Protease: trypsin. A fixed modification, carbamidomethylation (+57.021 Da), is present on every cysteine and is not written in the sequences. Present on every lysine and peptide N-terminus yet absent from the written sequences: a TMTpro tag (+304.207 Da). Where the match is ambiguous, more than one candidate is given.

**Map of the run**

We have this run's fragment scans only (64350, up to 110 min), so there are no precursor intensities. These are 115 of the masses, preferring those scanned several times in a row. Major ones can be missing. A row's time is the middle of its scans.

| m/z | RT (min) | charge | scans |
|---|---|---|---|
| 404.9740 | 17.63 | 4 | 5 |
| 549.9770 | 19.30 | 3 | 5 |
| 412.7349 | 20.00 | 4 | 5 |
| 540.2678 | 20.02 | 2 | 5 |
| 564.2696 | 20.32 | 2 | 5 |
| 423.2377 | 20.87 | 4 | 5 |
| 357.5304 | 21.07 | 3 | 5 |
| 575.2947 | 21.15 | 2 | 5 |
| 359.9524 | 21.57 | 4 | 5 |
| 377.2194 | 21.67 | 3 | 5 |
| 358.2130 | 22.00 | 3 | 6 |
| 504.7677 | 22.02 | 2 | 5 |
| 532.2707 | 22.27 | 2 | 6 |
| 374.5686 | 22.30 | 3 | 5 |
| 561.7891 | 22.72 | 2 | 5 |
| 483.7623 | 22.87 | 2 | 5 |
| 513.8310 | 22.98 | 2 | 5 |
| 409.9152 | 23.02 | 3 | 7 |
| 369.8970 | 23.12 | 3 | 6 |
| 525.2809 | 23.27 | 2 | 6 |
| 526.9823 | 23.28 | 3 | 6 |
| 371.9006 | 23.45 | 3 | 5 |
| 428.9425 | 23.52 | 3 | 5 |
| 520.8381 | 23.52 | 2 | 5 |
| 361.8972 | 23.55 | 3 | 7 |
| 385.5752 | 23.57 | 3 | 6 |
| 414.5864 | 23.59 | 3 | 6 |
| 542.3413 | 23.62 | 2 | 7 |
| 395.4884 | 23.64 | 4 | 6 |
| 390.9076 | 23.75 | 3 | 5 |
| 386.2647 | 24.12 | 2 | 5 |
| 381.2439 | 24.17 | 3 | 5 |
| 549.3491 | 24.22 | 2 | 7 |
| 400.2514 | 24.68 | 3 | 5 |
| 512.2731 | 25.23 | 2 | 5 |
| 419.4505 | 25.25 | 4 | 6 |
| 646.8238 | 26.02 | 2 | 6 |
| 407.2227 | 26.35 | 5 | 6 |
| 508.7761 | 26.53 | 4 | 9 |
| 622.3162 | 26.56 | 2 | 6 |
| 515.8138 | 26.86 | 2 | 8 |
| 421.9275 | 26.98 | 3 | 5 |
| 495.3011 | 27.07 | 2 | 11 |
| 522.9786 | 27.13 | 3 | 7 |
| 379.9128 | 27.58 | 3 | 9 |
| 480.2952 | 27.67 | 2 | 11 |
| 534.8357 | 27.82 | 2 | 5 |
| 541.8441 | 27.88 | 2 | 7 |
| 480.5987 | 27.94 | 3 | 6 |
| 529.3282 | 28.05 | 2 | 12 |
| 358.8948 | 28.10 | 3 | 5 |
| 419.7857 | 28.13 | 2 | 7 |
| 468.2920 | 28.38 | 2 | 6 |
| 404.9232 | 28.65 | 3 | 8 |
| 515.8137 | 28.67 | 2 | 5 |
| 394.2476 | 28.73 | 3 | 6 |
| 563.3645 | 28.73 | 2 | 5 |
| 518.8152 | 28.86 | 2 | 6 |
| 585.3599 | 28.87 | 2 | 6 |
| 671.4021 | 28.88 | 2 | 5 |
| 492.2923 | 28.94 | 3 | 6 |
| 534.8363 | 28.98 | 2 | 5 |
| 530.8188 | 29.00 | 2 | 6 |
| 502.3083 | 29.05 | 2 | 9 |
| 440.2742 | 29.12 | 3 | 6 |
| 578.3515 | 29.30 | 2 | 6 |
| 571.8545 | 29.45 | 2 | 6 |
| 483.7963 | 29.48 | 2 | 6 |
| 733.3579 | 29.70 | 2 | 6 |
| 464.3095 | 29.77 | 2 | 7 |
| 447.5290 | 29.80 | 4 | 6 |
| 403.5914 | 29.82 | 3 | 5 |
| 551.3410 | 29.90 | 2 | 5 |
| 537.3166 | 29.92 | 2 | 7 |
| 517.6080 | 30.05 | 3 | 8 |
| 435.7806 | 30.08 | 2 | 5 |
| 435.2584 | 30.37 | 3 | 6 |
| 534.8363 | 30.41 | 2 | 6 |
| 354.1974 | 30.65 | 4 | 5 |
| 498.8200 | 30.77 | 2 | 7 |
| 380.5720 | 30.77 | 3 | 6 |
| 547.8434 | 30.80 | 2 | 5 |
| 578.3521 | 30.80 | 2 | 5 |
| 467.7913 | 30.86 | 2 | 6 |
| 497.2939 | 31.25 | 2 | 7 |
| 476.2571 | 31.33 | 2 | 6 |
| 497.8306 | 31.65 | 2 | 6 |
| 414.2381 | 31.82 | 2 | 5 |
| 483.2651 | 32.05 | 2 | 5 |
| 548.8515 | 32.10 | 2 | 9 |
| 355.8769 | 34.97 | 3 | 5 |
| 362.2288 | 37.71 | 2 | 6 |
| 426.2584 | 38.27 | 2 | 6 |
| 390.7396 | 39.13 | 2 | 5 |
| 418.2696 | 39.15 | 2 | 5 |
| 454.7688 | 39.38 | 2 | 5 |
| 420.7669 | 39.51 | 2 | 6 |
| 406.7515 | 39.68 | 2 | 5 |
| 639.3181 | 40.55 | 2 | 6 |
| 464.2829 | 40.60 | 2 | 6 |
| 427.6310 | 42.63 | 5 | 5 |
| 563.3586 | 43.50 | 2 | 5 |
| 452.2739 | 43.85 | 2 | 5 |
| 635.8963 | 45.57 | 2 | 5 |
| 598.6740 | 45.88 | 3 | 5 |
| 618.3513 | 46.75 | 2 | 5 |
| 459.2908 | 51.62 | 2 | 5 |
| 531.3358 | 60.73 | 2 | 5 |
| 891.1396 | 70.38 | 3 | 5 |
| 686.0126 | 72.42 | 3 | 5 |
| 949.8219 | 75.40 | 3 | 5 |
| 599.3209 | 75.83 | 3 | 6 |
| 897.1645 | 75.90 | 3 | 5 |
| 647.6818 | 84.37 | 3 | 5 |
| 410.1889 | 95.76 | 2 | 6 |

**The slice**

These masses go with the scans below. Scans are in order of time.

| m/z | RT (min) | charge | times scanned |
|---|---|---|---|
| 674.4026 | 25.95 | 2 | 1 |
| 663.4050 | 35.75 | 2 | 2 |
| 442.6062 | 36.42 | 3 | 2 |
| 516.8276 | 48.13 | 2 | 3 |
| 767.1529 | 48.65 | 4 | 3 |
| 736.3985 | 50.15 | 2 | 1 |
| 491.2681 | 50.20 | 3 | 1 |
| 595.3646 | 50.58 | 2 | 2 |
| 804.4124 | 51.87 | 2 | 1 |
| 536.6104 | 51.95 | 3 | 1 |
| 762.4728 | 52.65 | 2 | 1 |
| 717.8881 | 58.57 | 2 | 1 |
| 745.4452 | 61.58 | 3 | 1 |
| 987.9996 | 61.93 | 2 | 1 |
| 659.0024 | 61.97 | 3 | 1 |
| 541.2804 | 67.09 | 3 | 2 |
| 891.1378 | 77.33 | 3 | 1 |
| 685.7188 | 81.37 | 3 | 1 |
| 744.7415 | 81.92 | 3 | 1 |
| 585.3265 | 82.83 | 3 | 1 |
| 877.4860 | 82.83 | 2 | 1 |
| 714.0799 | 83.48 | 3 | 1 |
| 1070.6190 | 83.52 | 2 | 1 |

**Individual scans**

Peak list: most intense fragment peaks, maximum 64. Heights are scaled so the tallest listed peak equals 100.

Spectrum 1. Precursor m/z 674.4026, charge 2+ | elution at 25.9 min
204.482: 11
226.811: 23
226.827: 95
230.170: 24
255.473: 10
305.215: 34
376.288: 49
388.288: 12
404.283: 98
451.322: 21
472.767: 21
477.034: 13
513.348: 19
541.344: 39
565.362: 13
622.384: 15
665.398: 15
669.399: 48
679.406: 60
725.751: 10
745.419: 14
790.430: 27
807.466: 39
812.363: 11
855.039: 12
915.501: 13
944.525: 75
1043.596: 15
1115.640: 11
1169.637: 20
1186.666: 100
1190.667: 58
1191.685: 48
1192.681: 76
Rank 1: VHQGGNK (0.99)
Matched peaks: 305.215 cleaved tag, 376.288 a1, 404.283 b1, 451.322 y1, 472.767 y6 2+, 513.348 a2, 541.344 b2, 565.362 y2, 622.384 y3, 665.398 parent-H2O 2+, 669.399 b3, 679.406 y4, 790.430 y5-NH3, 807.466 y5, 944.525 y6

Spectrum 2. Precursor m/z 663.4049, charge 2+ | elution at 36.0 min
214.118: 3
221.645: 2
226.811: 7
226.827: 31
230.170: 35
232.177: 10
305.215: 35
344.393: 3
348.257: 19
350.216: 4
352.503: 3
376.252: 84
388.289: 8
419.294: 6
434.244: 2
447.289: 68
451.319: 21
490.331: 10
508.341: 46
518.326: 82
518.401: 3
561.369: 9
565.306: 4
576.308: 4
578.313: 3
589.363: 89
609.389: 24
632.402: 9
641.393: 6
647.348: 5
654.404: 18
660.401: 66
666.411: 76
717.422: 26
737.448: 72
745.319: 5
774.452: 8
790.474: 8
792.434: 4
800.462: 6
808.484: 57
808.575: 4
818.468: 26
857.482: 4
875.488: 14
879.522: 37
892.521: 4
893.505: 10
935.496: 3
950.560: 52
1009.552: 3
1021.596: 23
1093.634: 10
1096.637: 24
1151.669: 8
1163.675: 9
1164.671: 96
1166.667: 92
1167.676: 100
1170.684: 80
Rank 1: AAAAAGTGK (0.99)
Matched peaks: 214.118 AAA internal, 305.215 cleaved tag, 348.257 a1, 376.252 b1, 419.294 a2, 447.289 b2, 451.319 y1, 490.331 a3, 508.341 y2, 518.326 b3, 561.369 a4, 589.363 b4, 609.389 y3, 632.402 a5, 654.404 parent-H2O 2+, 660.401 b5, 666.411 y4, 717.422 b6, 737.448 y5, 790.474 y6-H2O, 800.462 b7-H2O, 808.484 y6, 818.468 b7, 857.482 b8-H2O, 875.488 b8, 879.522 y7, 950.560 y8

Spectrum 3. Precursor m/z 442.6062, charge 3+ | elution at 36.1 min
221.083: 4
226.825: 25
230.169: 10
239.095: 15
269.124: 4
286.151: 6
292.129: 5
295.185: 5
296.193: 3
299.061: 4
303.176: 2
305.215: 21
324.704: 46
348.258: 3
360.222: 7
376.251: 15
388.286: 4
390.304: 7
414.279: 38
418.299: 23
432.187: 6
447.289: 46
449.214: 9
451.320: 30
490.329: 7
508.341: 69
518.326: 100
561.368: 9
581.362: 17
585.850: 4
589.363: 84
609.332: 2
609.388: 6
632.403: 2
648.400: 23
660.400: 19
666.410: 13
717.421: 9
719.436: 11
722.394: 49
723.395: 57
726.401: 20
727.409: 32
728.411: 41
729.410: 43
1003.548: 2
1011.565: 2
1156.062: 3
The same neutral mass as scan 2, at another charge and at about the same time. Recurring here: that scan's b3, b4, b5, b6, y1, y2, y3 and y4.
Rank 1: AAAAAGTGK (0.99)
Matched peaks: 296.193 y3-H2O 2+, 305.215 cleaved tag, 324.704 y4-H2O 2+, 348.258 a1, 360.222 y5-H2O 2+, 376.251 b1, 447.289 b2, 451.320 y1, 490.329 a3, 508.341 y2, 518.326 b3, 561.368 a4, 589.363 b4, 609.388 y3, 632.403 a5, 648.400 y4-H2O, 660.400 b5, 666.410 y4, 717.421 b6, 719.436 y5-H2O

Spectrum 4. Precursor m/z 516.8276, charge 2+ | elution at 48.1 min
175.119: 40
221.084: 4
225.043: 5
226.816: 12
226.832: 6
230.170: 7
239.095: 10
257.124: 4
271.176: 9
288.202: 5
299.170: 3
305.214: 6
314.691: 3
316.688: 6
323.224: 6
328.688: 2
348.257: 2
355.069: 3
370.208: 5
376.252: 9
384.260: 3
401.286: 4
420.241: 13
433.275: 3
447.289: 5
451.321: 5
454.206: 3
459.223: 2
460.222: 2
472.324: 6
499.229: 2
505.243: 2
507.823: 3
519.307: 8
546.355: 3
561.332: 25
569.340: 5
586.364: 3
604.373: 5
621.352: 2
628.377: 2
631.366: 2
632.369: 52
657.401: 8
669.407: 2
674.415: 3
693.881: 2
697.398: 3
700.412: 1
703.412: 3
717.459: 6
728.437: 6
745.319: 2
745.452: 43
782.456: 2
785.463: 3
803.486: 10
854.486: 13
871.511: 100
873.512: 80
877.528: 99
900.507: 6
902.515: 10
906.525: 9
Rank 1: AANALIR (0.99)
Matched peaks: 175.119 y1, 257.124 ANA internal, 271.176 y2-NH3, 288.202 y2, 299.170 NAL internal, 305.214 cleaved tag, 348.257 a1, 370.208 ANAL internal, 376.252 b1, 384.260 y3-NH3, 401.286 y3, 447.289 b2, 472.324 y4, 507.823 parent-H2O 2+, 561.332 b3, 569.340 y5-NH3, 586.364 y5, 604.373 a4, 632.369 b4, 657.401 y6, 717.459 a5, 745.452 b5

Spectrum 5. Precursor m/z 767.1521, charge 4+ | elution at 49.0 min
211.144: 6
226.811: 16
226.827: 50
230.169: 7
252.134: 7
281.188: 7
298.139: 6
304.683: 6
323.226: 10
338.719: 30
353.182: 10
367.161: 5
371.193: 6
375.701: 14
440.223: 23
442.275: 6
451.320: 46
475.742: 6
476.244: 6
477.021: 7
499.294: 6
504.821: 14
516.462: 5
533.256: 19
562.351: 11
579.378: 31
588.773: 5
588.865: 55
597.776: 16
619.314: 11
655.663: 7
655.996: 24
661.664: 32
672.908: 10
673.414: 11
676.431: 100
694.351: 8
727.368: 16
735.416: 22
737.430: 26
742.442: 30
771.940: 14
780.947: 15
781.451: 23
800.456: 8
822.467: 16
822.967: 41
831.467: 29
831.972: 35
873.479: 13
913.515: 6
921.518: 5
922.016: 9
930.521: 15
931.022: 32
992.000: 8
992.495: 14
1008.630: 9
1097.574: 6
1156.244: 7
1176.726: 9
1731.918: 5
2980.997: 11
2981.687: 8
Rank 1: no reliable match

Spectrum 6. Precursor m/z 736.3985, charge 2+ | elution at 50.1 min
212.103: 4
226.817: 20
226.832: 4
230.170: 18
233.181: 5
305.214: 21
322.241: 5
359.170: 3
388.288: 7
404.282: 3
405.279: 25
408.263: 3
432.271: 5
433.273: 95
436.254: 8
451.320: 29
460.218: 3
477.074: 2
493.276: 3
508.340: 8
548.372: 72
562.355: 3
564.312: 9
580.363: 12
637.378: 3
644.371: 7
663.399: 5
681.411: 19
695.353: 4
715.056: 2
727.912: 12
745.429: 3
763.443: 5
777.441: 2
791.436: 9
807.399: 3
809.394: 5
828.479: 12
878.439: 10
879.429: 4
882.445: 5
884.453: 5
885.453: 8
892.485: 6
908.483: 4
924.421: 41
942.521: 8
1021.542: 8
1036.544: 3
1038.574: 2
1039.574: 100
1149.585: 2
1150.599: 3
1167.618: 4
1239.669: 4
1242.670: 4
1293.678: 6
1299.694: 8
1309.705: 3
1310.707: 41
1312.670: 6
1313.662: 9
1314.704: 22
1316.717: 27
Rank 1: MGAMNDPK (0.99)
Matched peaks: 305.214 cleaved tag, 408.263 a1, 436.254 b1, 451.320 y1, 493.276 b2, 548.372 y2, 564.312 b3, 663.399 y3, 695.353 b4, 777.441 y4, 809.394 b5, 908.483 y5, 924.421 b6, 1036.544 y7
Another precursor seems to contribute: QPNFTEK (2+), giving 580.363 y2, 644.371 b3, 681.411 y3, 791.436 b4, 828.479 y4, 892.485 b5, 942.521 y5, 1039.574 y6

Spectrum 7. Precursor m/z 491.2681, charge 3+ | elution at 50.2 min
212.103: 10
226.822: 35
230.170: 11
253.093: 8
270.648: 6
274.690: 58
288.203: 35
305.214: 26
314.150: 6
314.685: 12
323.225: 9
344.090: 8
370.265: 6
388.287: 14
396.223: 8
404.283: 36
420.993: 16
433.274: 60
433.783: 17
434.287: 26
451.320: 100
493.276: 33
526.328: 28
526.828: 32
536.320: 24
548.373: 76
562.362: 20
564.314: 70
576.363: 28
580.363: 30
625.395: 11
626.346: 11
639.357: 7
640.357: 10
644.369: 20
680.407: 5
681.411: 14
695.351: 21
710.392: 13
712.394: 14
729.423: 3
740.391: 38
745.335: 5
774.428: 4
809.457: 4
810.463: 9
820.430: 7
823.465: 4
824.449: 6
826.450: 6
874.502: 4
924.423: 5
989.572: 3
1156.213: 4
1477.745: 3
Same neutral mass as scan 6, at another charge and at about the same time. Recurring here: that scan's b2, b3, b4, b6, y1 and y2.
Rank 1: MGAMNDPK (0.95)
Matched peaks: 274.690 y2 2+, 305.214 cleaved tag, 451.320 y1, 493.276 b2, 536.320 a3, 548.373 y2, 564.314 b3, 695.351 b4, 924.423 b6

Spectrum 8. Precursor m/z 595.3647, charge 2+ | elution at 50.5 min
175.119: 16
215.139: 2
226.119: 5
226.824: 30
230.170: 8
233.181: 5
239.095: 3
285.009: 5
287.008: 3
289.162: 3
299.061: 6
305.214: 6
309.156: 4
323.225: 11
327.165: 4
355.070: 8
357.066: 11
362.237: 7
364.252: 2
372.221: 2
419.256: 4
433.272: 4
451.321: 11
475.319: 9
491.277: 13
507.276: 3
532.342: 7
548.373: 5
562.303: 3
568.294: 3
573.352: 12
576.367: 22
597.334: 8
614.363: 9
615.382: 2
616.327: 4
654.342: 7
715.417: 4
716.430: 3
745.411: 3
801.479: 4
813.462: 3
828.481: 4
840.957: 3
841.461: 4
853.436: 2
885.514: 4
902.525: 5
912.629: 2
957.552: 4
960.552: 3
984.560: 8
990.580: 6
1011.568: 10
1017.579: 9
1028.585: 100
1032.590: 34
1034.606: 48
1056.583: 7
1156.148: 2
Rank 1: GITPQTIR (0.65) / GLTPQTLR (0.35)
The I/L forms fit the peaks equally well.
Matched peaks for the leading candidate: 175.119 y1, 305.214 cleaved tag, 362.237 b1, 372.221 y3-NH3, 475.319 b2, 548.373 a3, 576.367 b3, 597.334 y5-NH3, 614.363 y5, 715.417 y6, 801.479 b5, 828.481 y7, 902.525 b6

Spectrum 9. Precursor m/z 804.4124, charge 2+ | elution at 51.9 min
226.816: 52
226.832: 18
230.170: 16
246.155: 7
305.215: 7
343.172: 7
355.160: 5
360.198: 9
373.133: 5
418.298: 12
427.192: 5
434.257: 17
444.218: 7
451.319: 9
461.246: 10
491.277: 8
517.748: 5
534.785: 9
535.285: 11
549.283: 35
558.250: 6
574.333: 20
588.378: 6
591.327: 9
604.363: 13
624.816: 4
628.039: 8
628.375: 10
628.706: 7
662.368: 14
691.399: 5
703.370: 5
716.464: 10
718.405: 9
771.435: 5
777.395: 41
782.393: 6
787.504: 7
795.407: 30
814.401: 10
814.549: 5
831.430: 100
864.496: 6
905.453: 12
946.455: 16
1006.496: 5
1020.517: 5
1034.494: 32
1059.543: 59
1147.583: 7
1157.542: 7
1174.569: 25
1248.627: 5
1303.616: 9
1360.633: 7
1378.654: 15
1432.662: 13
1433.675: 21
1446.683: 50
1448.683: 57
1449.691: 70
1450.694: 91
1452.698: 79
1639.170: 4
Rank 1: EDIDQEITNAR (0.99)
Matched peaks: 246.155 y2, 305.215 cleaved tag, 343.172 y3-NH3, 360.198 y3, 373.133 DQE internal, 434.257 b1, 444.218 y4-NH3, 461.246 y4, 549.283 b2, 574.333 y5, 662.368 b3, 703.370 y6, 777.395 b4, 795.407 parent-H2O 2+, 814.401 y7-NH3, 831.430 y7, 905.453 b5, 946.455 y8, 1006.496 a6, 1034.494 b6, 1059.543 y9, 1147.583 b7, 1157.542 y10-NH3, 1174.569 y10, 1248.627 b8

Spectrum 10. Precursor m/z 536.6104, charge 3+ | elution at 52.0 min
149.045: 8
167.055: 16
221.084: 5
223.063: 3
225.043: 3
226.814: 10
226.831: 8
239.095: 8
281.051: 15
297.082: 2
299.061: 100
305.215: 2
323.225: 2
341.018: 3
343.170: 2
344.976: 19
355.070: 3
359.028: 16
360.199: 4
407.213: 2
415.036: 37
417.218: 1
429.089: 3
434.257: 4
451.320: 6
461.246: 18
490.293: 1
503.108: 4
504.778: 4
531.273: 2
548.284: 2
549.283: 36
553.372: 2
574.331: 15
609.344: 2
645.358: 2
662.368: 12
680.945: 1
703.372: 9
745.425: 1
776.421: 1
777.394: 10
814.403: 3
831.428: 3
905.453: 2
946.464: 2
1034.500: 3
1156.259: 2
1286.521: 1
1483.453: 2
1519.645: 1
The same neutral mass as scan 9, at another charge and at about the same time. Recurring here: scan 9's b5, b6, y3, y4, y5, y6, y7 and y8.
Rank 1: EDIDQEITNAR (0.99)
Matched peaks: 305.215 cleaved tag, 343.170 y3-NH3, 360.199 y3, 407.213 y7-H2O 2+, 434.257 b1, 461.246 y4, 531.273 b2-H2O, 549.283 b2, 574.331 y5, 662.368 b3, 703.372 y6, 777.394 b4, 814.403 y7-NH3, 831.428 y7, 905.453 b5, 946.464 y8, 1034.500 b6

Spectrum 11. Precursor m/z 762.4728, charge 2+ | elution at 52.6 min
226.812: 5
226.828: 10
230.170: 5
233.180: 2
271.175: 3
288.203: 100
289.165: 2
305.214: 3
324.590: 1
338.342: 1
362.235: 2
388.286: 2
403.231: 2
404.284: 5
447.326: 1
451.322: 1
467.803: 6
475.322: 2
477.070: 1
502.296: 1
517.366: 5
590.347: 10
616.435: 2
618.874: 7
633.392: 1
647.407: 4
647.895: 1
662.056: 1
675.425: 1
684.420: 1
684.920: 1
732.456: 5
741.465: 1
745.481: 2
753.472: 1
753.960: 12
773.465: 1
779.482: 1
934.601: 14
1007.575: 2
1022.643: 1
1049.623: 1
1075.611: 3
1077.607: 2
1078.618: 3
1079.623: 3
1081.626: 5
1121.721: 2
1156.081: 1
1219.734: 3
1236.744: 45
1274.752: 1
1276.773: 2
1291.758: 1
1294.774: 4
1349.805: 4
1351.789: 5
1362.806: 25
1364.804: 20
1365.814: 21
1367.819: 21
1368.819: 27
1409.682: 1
Rank 1: GIDKVDIR (0.99)
Matched peaks: 271.175 y2-NH3, 288.203 y2, 305.214 cleaved tag, 362.235 b1, 403.231 y3, 447.326 a2, 467.803 y5 2+, 475.322 b2, 502.296 y4, 590.347 b3, 618.874 b6 2+, 647.407 DKV internal, 675.425 b7 2+, 753.472 parent-H2O 2+, 753.960 parent-NH3 2+, 934.601 y5, 1022.643 b4, 1049.623 y6, 1121.721 b5, 1219.734 b6-NH3, 1236.744 b6, 1349.805 b7

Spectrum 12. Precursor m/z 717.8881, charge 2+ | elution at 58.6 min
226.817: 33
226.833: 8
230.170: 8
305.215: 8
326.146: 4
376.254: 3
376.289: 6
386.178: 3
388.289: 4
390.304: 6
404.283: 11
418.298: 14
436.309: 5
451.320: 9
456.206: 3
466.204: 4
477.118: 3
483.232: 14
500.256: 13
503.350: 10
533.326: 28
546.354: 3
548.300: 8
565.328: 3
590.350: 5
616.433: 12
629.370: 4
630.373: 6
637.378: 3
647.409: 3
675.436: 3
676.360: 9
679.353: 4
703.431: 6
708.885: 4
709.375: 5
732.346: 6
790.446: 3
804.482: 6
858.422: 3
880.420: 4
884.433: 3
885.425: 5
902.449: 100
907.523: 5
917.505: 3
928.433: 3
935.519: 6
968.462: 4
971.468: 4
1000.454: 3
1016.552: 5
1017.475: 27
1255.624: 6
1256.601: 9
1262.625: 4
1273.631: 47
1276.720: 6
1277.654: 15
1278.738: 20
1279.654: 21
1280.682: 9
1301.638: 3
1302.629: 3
Rank 1: LN[Deamidated]GITMPNNR (0.99)
Matched peaks: 305.215 cleaved tag, 326.146 PNN internal, 386.178 y3-NH3, 390.304 a1, 418.298 b1, 483.232 y4-NH3, 500.256 y4, 533.326 b2, 590.350 b3, 675.436 a4, 703.431 b4, 708.885 parent-H2O 2+, 709.375 parent-NH3 2+, 732.346 y6, 804.482 b5, 884.433 y8-H2O, 885.425 y8-NH3, 902.449 y8, 907.523 a6, 917.505 b6-H2O, 935.519 b6, 1000.454 y9-NH3, 1017.475 y9

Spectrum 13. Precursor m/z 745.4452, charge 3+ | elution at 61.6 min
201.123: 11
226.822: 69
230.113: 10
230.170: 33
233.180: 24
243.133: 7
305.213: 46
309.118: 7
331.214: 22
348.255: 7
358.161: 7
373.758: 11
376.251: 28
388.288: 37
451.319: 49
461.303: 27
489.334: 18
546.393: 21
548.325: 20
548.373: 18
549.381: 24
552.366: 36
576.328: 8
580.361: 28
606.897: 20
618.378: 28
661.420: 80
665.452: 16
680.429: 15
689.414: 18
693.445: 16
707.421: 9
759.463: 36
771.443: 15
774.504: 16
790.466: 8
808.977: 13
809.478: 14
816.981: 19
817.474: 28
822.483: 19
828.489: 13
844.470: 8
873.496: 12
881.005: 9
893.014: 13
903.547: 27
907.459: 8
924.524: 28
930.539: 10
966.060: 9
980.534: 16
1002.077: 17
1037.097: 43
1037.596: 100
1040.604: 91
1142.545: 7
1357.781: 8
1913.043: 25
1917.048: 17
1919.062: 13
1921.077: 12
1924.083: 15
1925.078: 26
Rank 1: ALEAQYKEIEK (0.99)
Matched peaks: 305.213 cleaved tag, 348.255 a1, 376.251 b1, 451.319 y1, 489.334 b2, 580.361 y2, 618.378 b3, 661.420 a4, 689.414 b4, 693.445 y3, 771.443 b8 2+, 808.977 y8 2+, 809.478 y8 2+ iso1, 817.474 b5, 822.483 y4, 873.496 y9 2+, 980.534 b6

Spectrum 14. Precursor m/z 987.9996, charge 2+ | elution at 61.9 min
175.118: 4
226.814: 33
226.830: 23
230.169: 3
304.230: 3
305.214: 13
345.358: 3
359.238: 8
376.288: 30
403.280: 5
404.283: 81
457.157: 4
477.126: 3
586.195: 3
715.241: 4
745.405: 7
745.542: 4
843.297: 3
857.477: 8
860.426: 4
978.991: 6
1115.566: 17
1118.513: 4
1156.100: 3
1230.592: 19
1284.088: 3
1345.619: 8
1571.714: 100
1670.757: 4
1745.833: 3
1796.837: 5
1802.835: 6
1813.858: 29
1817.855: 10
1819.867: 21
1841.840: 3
Rank 1: VPEDDEEQQLEALR (0.99)
Matched peaks: 175.118 y1, 305.214 cleaved tag, 359.238 y3, 376.288 a1, 404.283 b1, 457.157 PEDD internal, 586.195 PEDDE internal, 715.241 PEDDEE internal, 745.405 b4, 857.477 y7, 860.426 b5, 978.991 parent-H2O 2+, 1115.566 y9, 1118.513 b7, 1230.592 y10, 1345.619 y11, 1571.714 y13, 1670.757 b12-NH3

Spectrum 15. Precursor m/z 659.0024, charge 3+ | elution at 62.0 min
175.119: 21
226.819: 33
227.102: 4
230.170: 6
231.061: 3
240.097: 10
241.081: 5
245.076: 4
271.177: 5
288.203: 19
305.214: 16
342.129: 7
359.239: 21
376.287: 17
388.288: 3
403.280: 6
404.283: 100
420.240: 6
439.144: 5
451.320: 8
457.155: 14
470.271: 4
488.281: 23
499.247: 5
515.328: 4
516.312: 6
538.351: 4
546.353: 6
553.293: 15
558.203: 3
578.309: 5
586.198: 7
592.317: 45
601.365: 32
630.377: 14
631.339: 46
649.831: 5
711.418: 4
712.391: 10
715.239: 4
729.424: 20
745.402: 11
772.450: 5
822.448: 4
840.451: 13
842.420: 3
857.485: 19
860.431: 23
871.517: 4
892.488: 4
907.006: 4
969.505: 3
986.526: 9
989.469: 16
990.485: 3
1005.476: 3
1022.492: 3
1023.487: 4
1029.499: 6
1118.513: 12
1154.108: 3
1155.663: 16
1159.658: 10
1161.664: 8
Same neutral mass as scan 14, in a different charge state and at about the same time. The peaks in common include scan 14's b1, b4, b5, b7, y1, y3 and y7.
Rank 1: VPEDDEEQQLEALR (0.99)
Matched peaks: 175.119 y1, 227.102 PE internal, 231.061 DD internal, 245.076 ED internal, 271.177 y2-NH3, 288.203 y2, 305.214 cleaved tag, 342.129 PED internal, 359.239 y3, 376.287 a1, 404.283 b1, 420.240 y7-H2O 2+, 457.155 PEDD internal, 470.271 y4-H2O, 488.281 y4, 499.247 EQQL internal, 586.198 PEDDE internal, 601.365 y5, 630.377 b3, 711.418 y6-H2O, 712.391 y6-NH3, 715.239 PEDDEE internal, 729.424 y6, 745.402 b4, 840.451 y7-NH3, 842.420 b5-H2O, 857.485 y7, 860.431 b5, 969.505 y8-NH3, 986.526 y8, 989.469 b6, 1118.513 b7

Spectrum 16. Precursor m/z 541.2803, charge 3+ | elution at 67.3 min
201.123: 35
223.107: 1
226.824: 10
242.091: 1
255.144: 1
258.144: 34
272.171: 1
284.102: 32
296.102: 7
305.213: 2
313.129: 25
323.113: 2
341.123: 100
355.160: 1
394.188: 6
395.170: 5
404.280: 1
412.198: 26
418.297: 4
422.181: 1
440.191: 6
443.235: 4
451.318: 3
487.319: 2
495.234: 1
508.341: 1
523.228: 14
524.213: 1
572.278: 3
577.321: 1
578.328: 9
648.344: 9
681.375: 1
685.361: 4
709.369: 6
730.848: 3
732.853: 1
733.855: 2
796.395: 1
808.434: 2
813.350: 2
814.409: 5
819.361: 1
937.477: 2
Rank 1: LCMVEIEGNPR (0.90)
Matched peaks: 255.144 y2-NH3, 272.171 y2, 305.213 cleaved tag, 418.297 b1, 443.235 y4, 572.278 y5, 578.328 b2, 681.375 a3, 685.361 y6, 709.369 b3, 796.395 y7-H2O, 808.434 b4, 814.409 y7, 937.477 b5

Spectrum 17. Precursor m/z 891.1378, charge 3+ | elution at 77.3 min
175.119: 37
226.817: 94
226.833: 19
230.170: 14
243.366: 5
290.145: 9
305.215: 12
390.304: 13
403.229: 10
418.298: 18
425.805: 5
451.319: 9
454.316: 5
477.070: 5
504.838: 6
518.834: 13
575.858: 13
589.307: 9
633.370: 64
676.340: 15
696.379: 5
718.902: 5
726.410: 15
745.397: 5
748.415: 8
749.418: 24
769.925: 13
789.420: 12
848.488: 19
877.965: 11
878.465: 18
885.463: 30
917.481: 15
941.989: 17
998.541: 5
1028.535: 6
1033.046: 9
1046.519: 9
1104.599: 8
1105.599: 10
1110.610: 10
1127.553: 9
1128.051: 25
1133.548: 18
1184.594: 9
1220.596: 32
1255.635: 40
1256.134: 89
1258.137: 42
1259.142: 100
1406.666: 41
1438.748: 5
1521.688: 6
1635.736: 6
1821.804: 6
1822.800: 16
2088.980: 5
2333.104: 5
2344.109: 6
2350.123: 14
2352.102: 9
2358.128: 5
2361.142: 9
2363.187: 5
Rank 1: IKGENDWSSEQLSWLDR (0.99)
Matched peaks: 175.119 y1, 290.145 y2, 305.215 cleaved tag, 390.304 a1, 403.229 y3, 418.298 b1, 425.805 b2 2+, 454.316 b3 2+, 518.834 b4 2+, 575.858 b5 2+, 589.307 y4, 633.370 b6 2+, 676.340 y5, 726.410 b7 2+, 769.925 b8 2+, 789.420 y6, 877.965 b10 2+, 878.465 b10 2+ iso1, 885.463 parent-NH3 3+, 917.481 y7, 941.989 b11 2+, 998.541 b12 2+, 1033.046 b13-H2O 2+, 1046.519 y8, 1127.553 y16 2+, 1133.548 y9, 1220.596 y10, 1406.666 y11, 1521.688 y12, 1635.736 y13, 1821.804 y15

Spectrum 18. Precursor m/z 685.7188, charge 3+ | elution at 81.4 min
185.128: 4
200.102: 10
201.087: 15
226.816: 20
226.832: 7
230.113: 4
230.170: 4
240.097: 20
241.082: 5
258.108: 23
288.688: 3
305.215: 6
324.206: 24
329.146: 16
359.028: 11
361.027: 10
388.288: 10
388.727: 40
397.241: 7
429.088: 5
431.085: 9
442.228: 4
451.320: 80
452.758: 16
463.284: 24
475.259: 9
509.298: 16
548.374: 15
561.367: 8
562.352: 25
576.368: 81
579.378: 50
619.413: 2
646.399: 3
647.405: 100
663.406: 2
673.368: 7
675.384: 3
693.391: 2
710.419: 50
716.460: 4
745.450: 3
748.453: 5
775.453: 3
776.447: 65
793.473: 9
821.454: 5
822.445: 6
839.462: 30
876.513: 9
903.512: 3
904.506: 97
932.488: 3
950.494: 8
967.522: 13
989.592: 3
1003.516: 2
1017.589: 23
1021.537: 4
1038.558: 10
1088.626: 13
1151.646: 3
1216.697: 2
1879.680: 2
Rank 1: GTIAEQIAQEMQK (0.99)
Matched peaks: 185.128 IA internal, 200.102 AQ internal, 201.087 AE internal, 230.113 EQ-CO internal, 240.097 EQ-H2O internal, 258.108 EQ internal, 305.215 cleaved tag, 329.146 AEQ internal, 442.228 IAEQ internal, 451.320 y1, 463.284 b2, 475.259 y5-H2O 2+, 548.374 a3, 561.367 y2-H2O, 562.352 y2-NH3, 576.368 b3, 579.378 y2, 619.413 a4, 647.405 b4, 693.391 y3-NH3, 710.419 y3, 748.453 a5, 776.447 b5, 821.454 y4-H2O, 839.462 y4, 876.513 a6, 904.506 b6, 950.494 y5-NH3, 967.522 y5, 989.592 a7, 1017.589 b7, 1021.537 y6-NH3, 1038.558 y6, 1088.626 b8, 1151.646 y7, 1216.697 b9

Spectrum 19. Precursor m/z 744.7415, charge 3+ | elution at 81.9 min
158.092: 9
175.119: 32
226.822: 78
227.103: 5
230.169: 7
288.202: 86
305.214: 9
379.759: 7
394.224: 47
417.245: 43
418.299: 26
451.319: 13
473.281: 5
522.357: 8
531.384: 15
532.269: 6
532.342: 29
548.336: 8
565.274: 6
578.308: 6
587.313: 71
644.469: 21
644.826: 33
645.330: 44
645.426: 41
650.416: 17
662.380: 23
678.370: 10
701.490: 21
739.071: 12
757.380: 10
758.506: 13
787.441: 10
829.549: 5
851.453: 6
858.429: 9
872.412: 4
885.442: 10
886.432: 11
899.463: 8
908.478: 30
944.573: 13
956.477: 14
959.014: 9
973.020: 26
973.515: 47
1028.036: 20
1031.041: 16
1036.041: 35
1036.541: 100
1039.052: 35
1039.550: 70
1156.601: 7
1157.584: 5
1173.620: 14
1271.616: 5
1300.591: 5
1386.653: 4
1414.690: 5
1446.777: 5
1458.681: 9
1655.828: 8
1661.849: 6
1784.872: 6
Rank 1: LNLLADDSLADRVDEIR (0.99)
Matched peaks: 158.092 y1-NH3, 175.119 y1, 288.202 y2, 305.214 cleaved tag, 394.224 y6 2+, 417.245 y3, 418.299 b1, 532.269 y4, 532.342 b2, 578.308 y10-H2O 2+, 587.313 y10 2+, 644.826 y11 2+, 645.330 y11 2+ iso1, 645.426 b3, 739.071 parent-NH3 3+, 758.506 b4, 787.441 y6, 829.549 b5, 885.442 y7-NH3, 899.463 y16-NH3 2+, 908.478 b14 2+, 944.573 b6, 956.477 y8-NH3, 973.020 b15 2+, 973.515 y8, 1156.601 y10-NH3, 1173.620 y10, 1271.616 y11-NH3, 1386.653 y12-NH3

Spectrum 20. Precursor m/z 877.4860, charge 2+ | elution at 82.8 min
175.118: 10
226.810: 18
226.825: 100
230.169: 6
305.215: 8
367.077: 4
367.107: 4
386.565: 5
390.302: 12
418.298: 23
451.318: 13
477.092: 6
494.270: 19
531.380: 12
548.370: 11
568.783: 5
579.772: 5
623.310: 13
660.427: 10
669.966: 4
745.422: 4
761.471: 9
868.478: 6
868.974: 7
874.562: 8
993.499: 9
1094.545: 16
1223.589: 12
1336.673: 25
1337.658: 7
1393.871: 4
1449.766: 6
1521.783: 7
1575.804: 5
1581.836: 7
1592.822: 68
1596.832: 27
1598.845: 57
Rank 1: LLETLQEEGYVR (0.99)
Matched peaks: 175.118 y1, 305.215 cleaved tag, 390.302 a1, 418.298 b1, 494.270 y4, 531.380 b2, 623.310 y5, 660.427 b3, 761.471 b4, 868.478 parent-H2O 2+, 868.974 parent-NH3 2+, 874.562 b5, 993.499 y8, 1094.545 y9, 1223.589 y10, 1336.673 y11

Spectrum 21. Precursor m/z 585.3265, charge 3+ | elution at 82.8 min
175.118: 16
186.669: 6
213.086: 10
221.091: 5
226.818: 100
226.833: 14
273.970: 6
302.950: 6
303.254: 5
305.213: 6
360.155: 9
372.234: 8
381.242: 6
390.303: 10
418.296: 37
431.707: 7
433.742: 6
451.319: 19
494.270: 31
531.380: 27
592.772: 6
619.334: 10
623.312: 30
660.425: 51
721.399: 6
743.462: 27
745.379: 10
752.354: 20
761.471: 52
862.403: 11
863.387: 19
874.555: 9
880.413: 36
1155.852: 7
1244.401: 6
The same neutral mass as scan 20, in a different charge state and at about the same time. The peaks in common include that scan's b1, b2, b3, b4, b5, y1, y4 and y5.
Rank 1: LLETLQEEGYVR (0.99)
Matched peaks: 175.118 y1, 221.091 GY internal, 305.213 cleaved tag, 390.303 a1, 418.296 b1, 431.707 y7-H2O 2+, 494.270 y4, 531.380 b2, 623.312 y5, 660.425 b3, 743.462 b4-H2O, 752.354 y6, 761.471 b4, 862.403 y7-H2O, 863.387 y7-NH3, 874.555 b5, 880.413 y7

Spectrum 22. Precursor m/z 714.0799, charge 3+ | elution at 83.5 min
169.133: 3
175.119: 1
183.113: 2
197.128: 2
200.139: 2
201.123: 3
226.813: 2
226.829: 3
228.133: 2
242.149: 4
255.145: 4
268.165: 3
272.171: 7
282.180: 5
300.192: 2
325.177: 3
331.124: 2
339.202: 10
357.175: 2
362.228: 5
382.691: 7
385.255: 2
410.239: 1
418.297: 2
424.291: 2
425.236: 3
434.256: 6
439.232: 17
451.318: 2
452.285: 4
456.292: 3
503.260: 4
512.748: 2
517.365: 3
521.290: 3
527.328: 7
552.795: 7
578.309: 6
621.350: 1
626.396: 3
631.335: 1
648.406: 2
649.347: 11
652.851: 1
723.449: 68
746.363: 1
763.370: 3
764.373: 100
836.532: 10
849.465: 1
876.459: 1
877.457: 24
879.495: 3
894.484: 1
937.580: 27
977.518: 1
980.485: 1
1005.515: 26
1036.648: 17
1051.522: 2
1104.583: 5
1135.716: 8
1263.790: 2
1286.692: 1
Rank 1: ESGADIQVVTLPVAAIPR (0.99)
Matched peaks: 169.133 PV-CO internal, 175.119 y1, 183.113 VT-H2O internal, 197.128 PV internal, 200.139 QV-CO internal, 201.123 VT internal, 228.133 QV internal, 242.149 IQ internal, 255.145 y2-NH3, 268.165 PVA internal, 272.171 y2, 282.180 AIP internal, 300.192 VVT internal, 331.124 SGAD internal, 339.202 PVAA internal, 357.175 DIQ internal, 362.228 y7 2+, 385.255 y3, 434.256 b1, 452.285 PVAAI internal, 456.292 y4, 521.290 b2, 527.328 y5, 578.309 b3, 621.350 a4, 626.396 y6, 631.335 b4-H2O, 649.347 b4, 723.449 y7, 746.363 b5-H2O, 764.373 b5, 836.532 y8, 849.465 a6, 877.457 b6, 937.580 y9, 977.518 a7, 1005.515 b7, 1036.648 y10, 1104.583 b8, 1135.716 y11, 1286.692 b10-H2O

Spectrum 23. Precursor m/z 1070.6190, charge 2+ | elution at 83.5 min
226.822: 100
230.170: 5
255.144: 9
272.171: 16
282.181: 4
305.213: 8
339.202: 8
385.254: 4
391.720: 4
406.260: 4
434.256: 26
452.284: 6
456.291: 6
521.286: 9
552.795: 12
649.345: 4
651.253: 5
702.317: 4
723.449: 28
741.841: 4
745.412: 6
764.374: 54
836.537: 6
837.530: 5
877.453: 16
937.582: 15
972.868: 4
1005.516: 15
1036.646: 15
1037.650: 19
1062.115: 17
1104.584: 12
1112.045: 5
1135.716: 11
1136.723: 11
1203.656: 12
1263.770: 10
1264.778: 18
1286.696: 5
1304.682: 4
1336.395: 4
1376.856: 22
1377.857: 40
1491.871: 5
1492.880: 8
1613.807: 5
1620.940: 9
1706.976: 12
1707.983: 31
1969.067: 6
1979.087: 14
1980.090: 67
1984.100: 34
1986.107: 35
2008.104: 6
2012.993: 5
The same neutral mass as scan 22, at another charge and at about the same time. Shared peaks include scan 22's y2, y3, y4, y7, y8, y9, y10 and y11.
Rank 1: ESGADIQVVTLPVAAIPR (0.99)
Matched peaks: 255.144 y2-NH3, 272.171 y2, 282.181 AIP internal, 305.213 cleaved tag, 339.202 PVAA internal, 385.254 y3, 406.260 a1, 434.256 b1, 452.284 PVAAI internal, 456.291 y4, 521.286 b2, 649.345 b4, 723.449 y7, 764.374 b5, 836.537 y8, 877.453 b6, 937.582 y9, 1005.516 b7, 1036.646 y10, 1062.115 parent-NH3 2+, 1104.584 b8, 1135.716 y11, 1136.723 y11 iso1, 1203.656 b9, 1263.770 y12, 1286.696 b10-H2O, 1304.682 b10, 1376.856 y13, 1491.871 y14, 1492.880 y14 iso1, 1706.976 y17

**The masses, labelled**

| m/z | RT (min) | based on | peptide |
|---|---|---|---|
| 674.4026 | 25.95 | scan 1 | VHQGGNK |
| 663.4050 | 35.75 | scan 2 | AAAAAGTGK |
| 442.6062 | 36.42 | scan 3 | AAAAAGTGK |
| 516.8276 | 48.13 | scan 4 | AANALIR |
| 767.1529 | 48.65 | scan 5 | unlabelled |
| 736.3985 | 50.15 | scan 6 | MGAMNDPK |
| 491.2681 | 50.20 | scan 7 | MGAMNDPK |
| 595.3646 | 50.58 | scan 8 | GITPQTIR (I or L uncertain) |
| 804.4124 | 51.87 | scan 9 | EDIDQEITNAR |
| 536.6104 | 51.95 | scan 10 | EDIDQEITNAR |
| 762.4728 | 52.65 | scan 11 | GIDKVDIR |
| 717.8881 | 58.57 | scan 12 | LN[Deamidated]GITMPNNR |
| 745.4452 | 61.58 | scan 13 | ALEAQYKEIEK |
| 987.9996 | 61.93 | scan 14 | VPEDDEEQQLEALR |
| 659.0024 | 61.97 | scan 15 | VPEDDEEQQLEALR |
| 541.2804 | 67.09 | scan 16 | LCMVEIEGNPR |
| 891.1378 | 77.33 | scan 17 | IKGENDWSSEQLSWLDR |
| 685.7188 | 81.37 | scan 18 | GTIAEQIAQEMQK |
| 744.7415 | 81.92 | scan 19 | LNLLADDSLADRVDEIR |
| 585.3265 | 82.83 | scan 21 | LLETLQEEGYVR |
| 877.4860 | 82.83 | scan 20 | LLETLQEEGYVR |
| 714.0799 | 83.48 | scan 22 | ESGADIQVVTLPVAAIPR |
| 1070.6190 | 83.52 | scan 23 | ESGADIQVVTLPVAAIPR |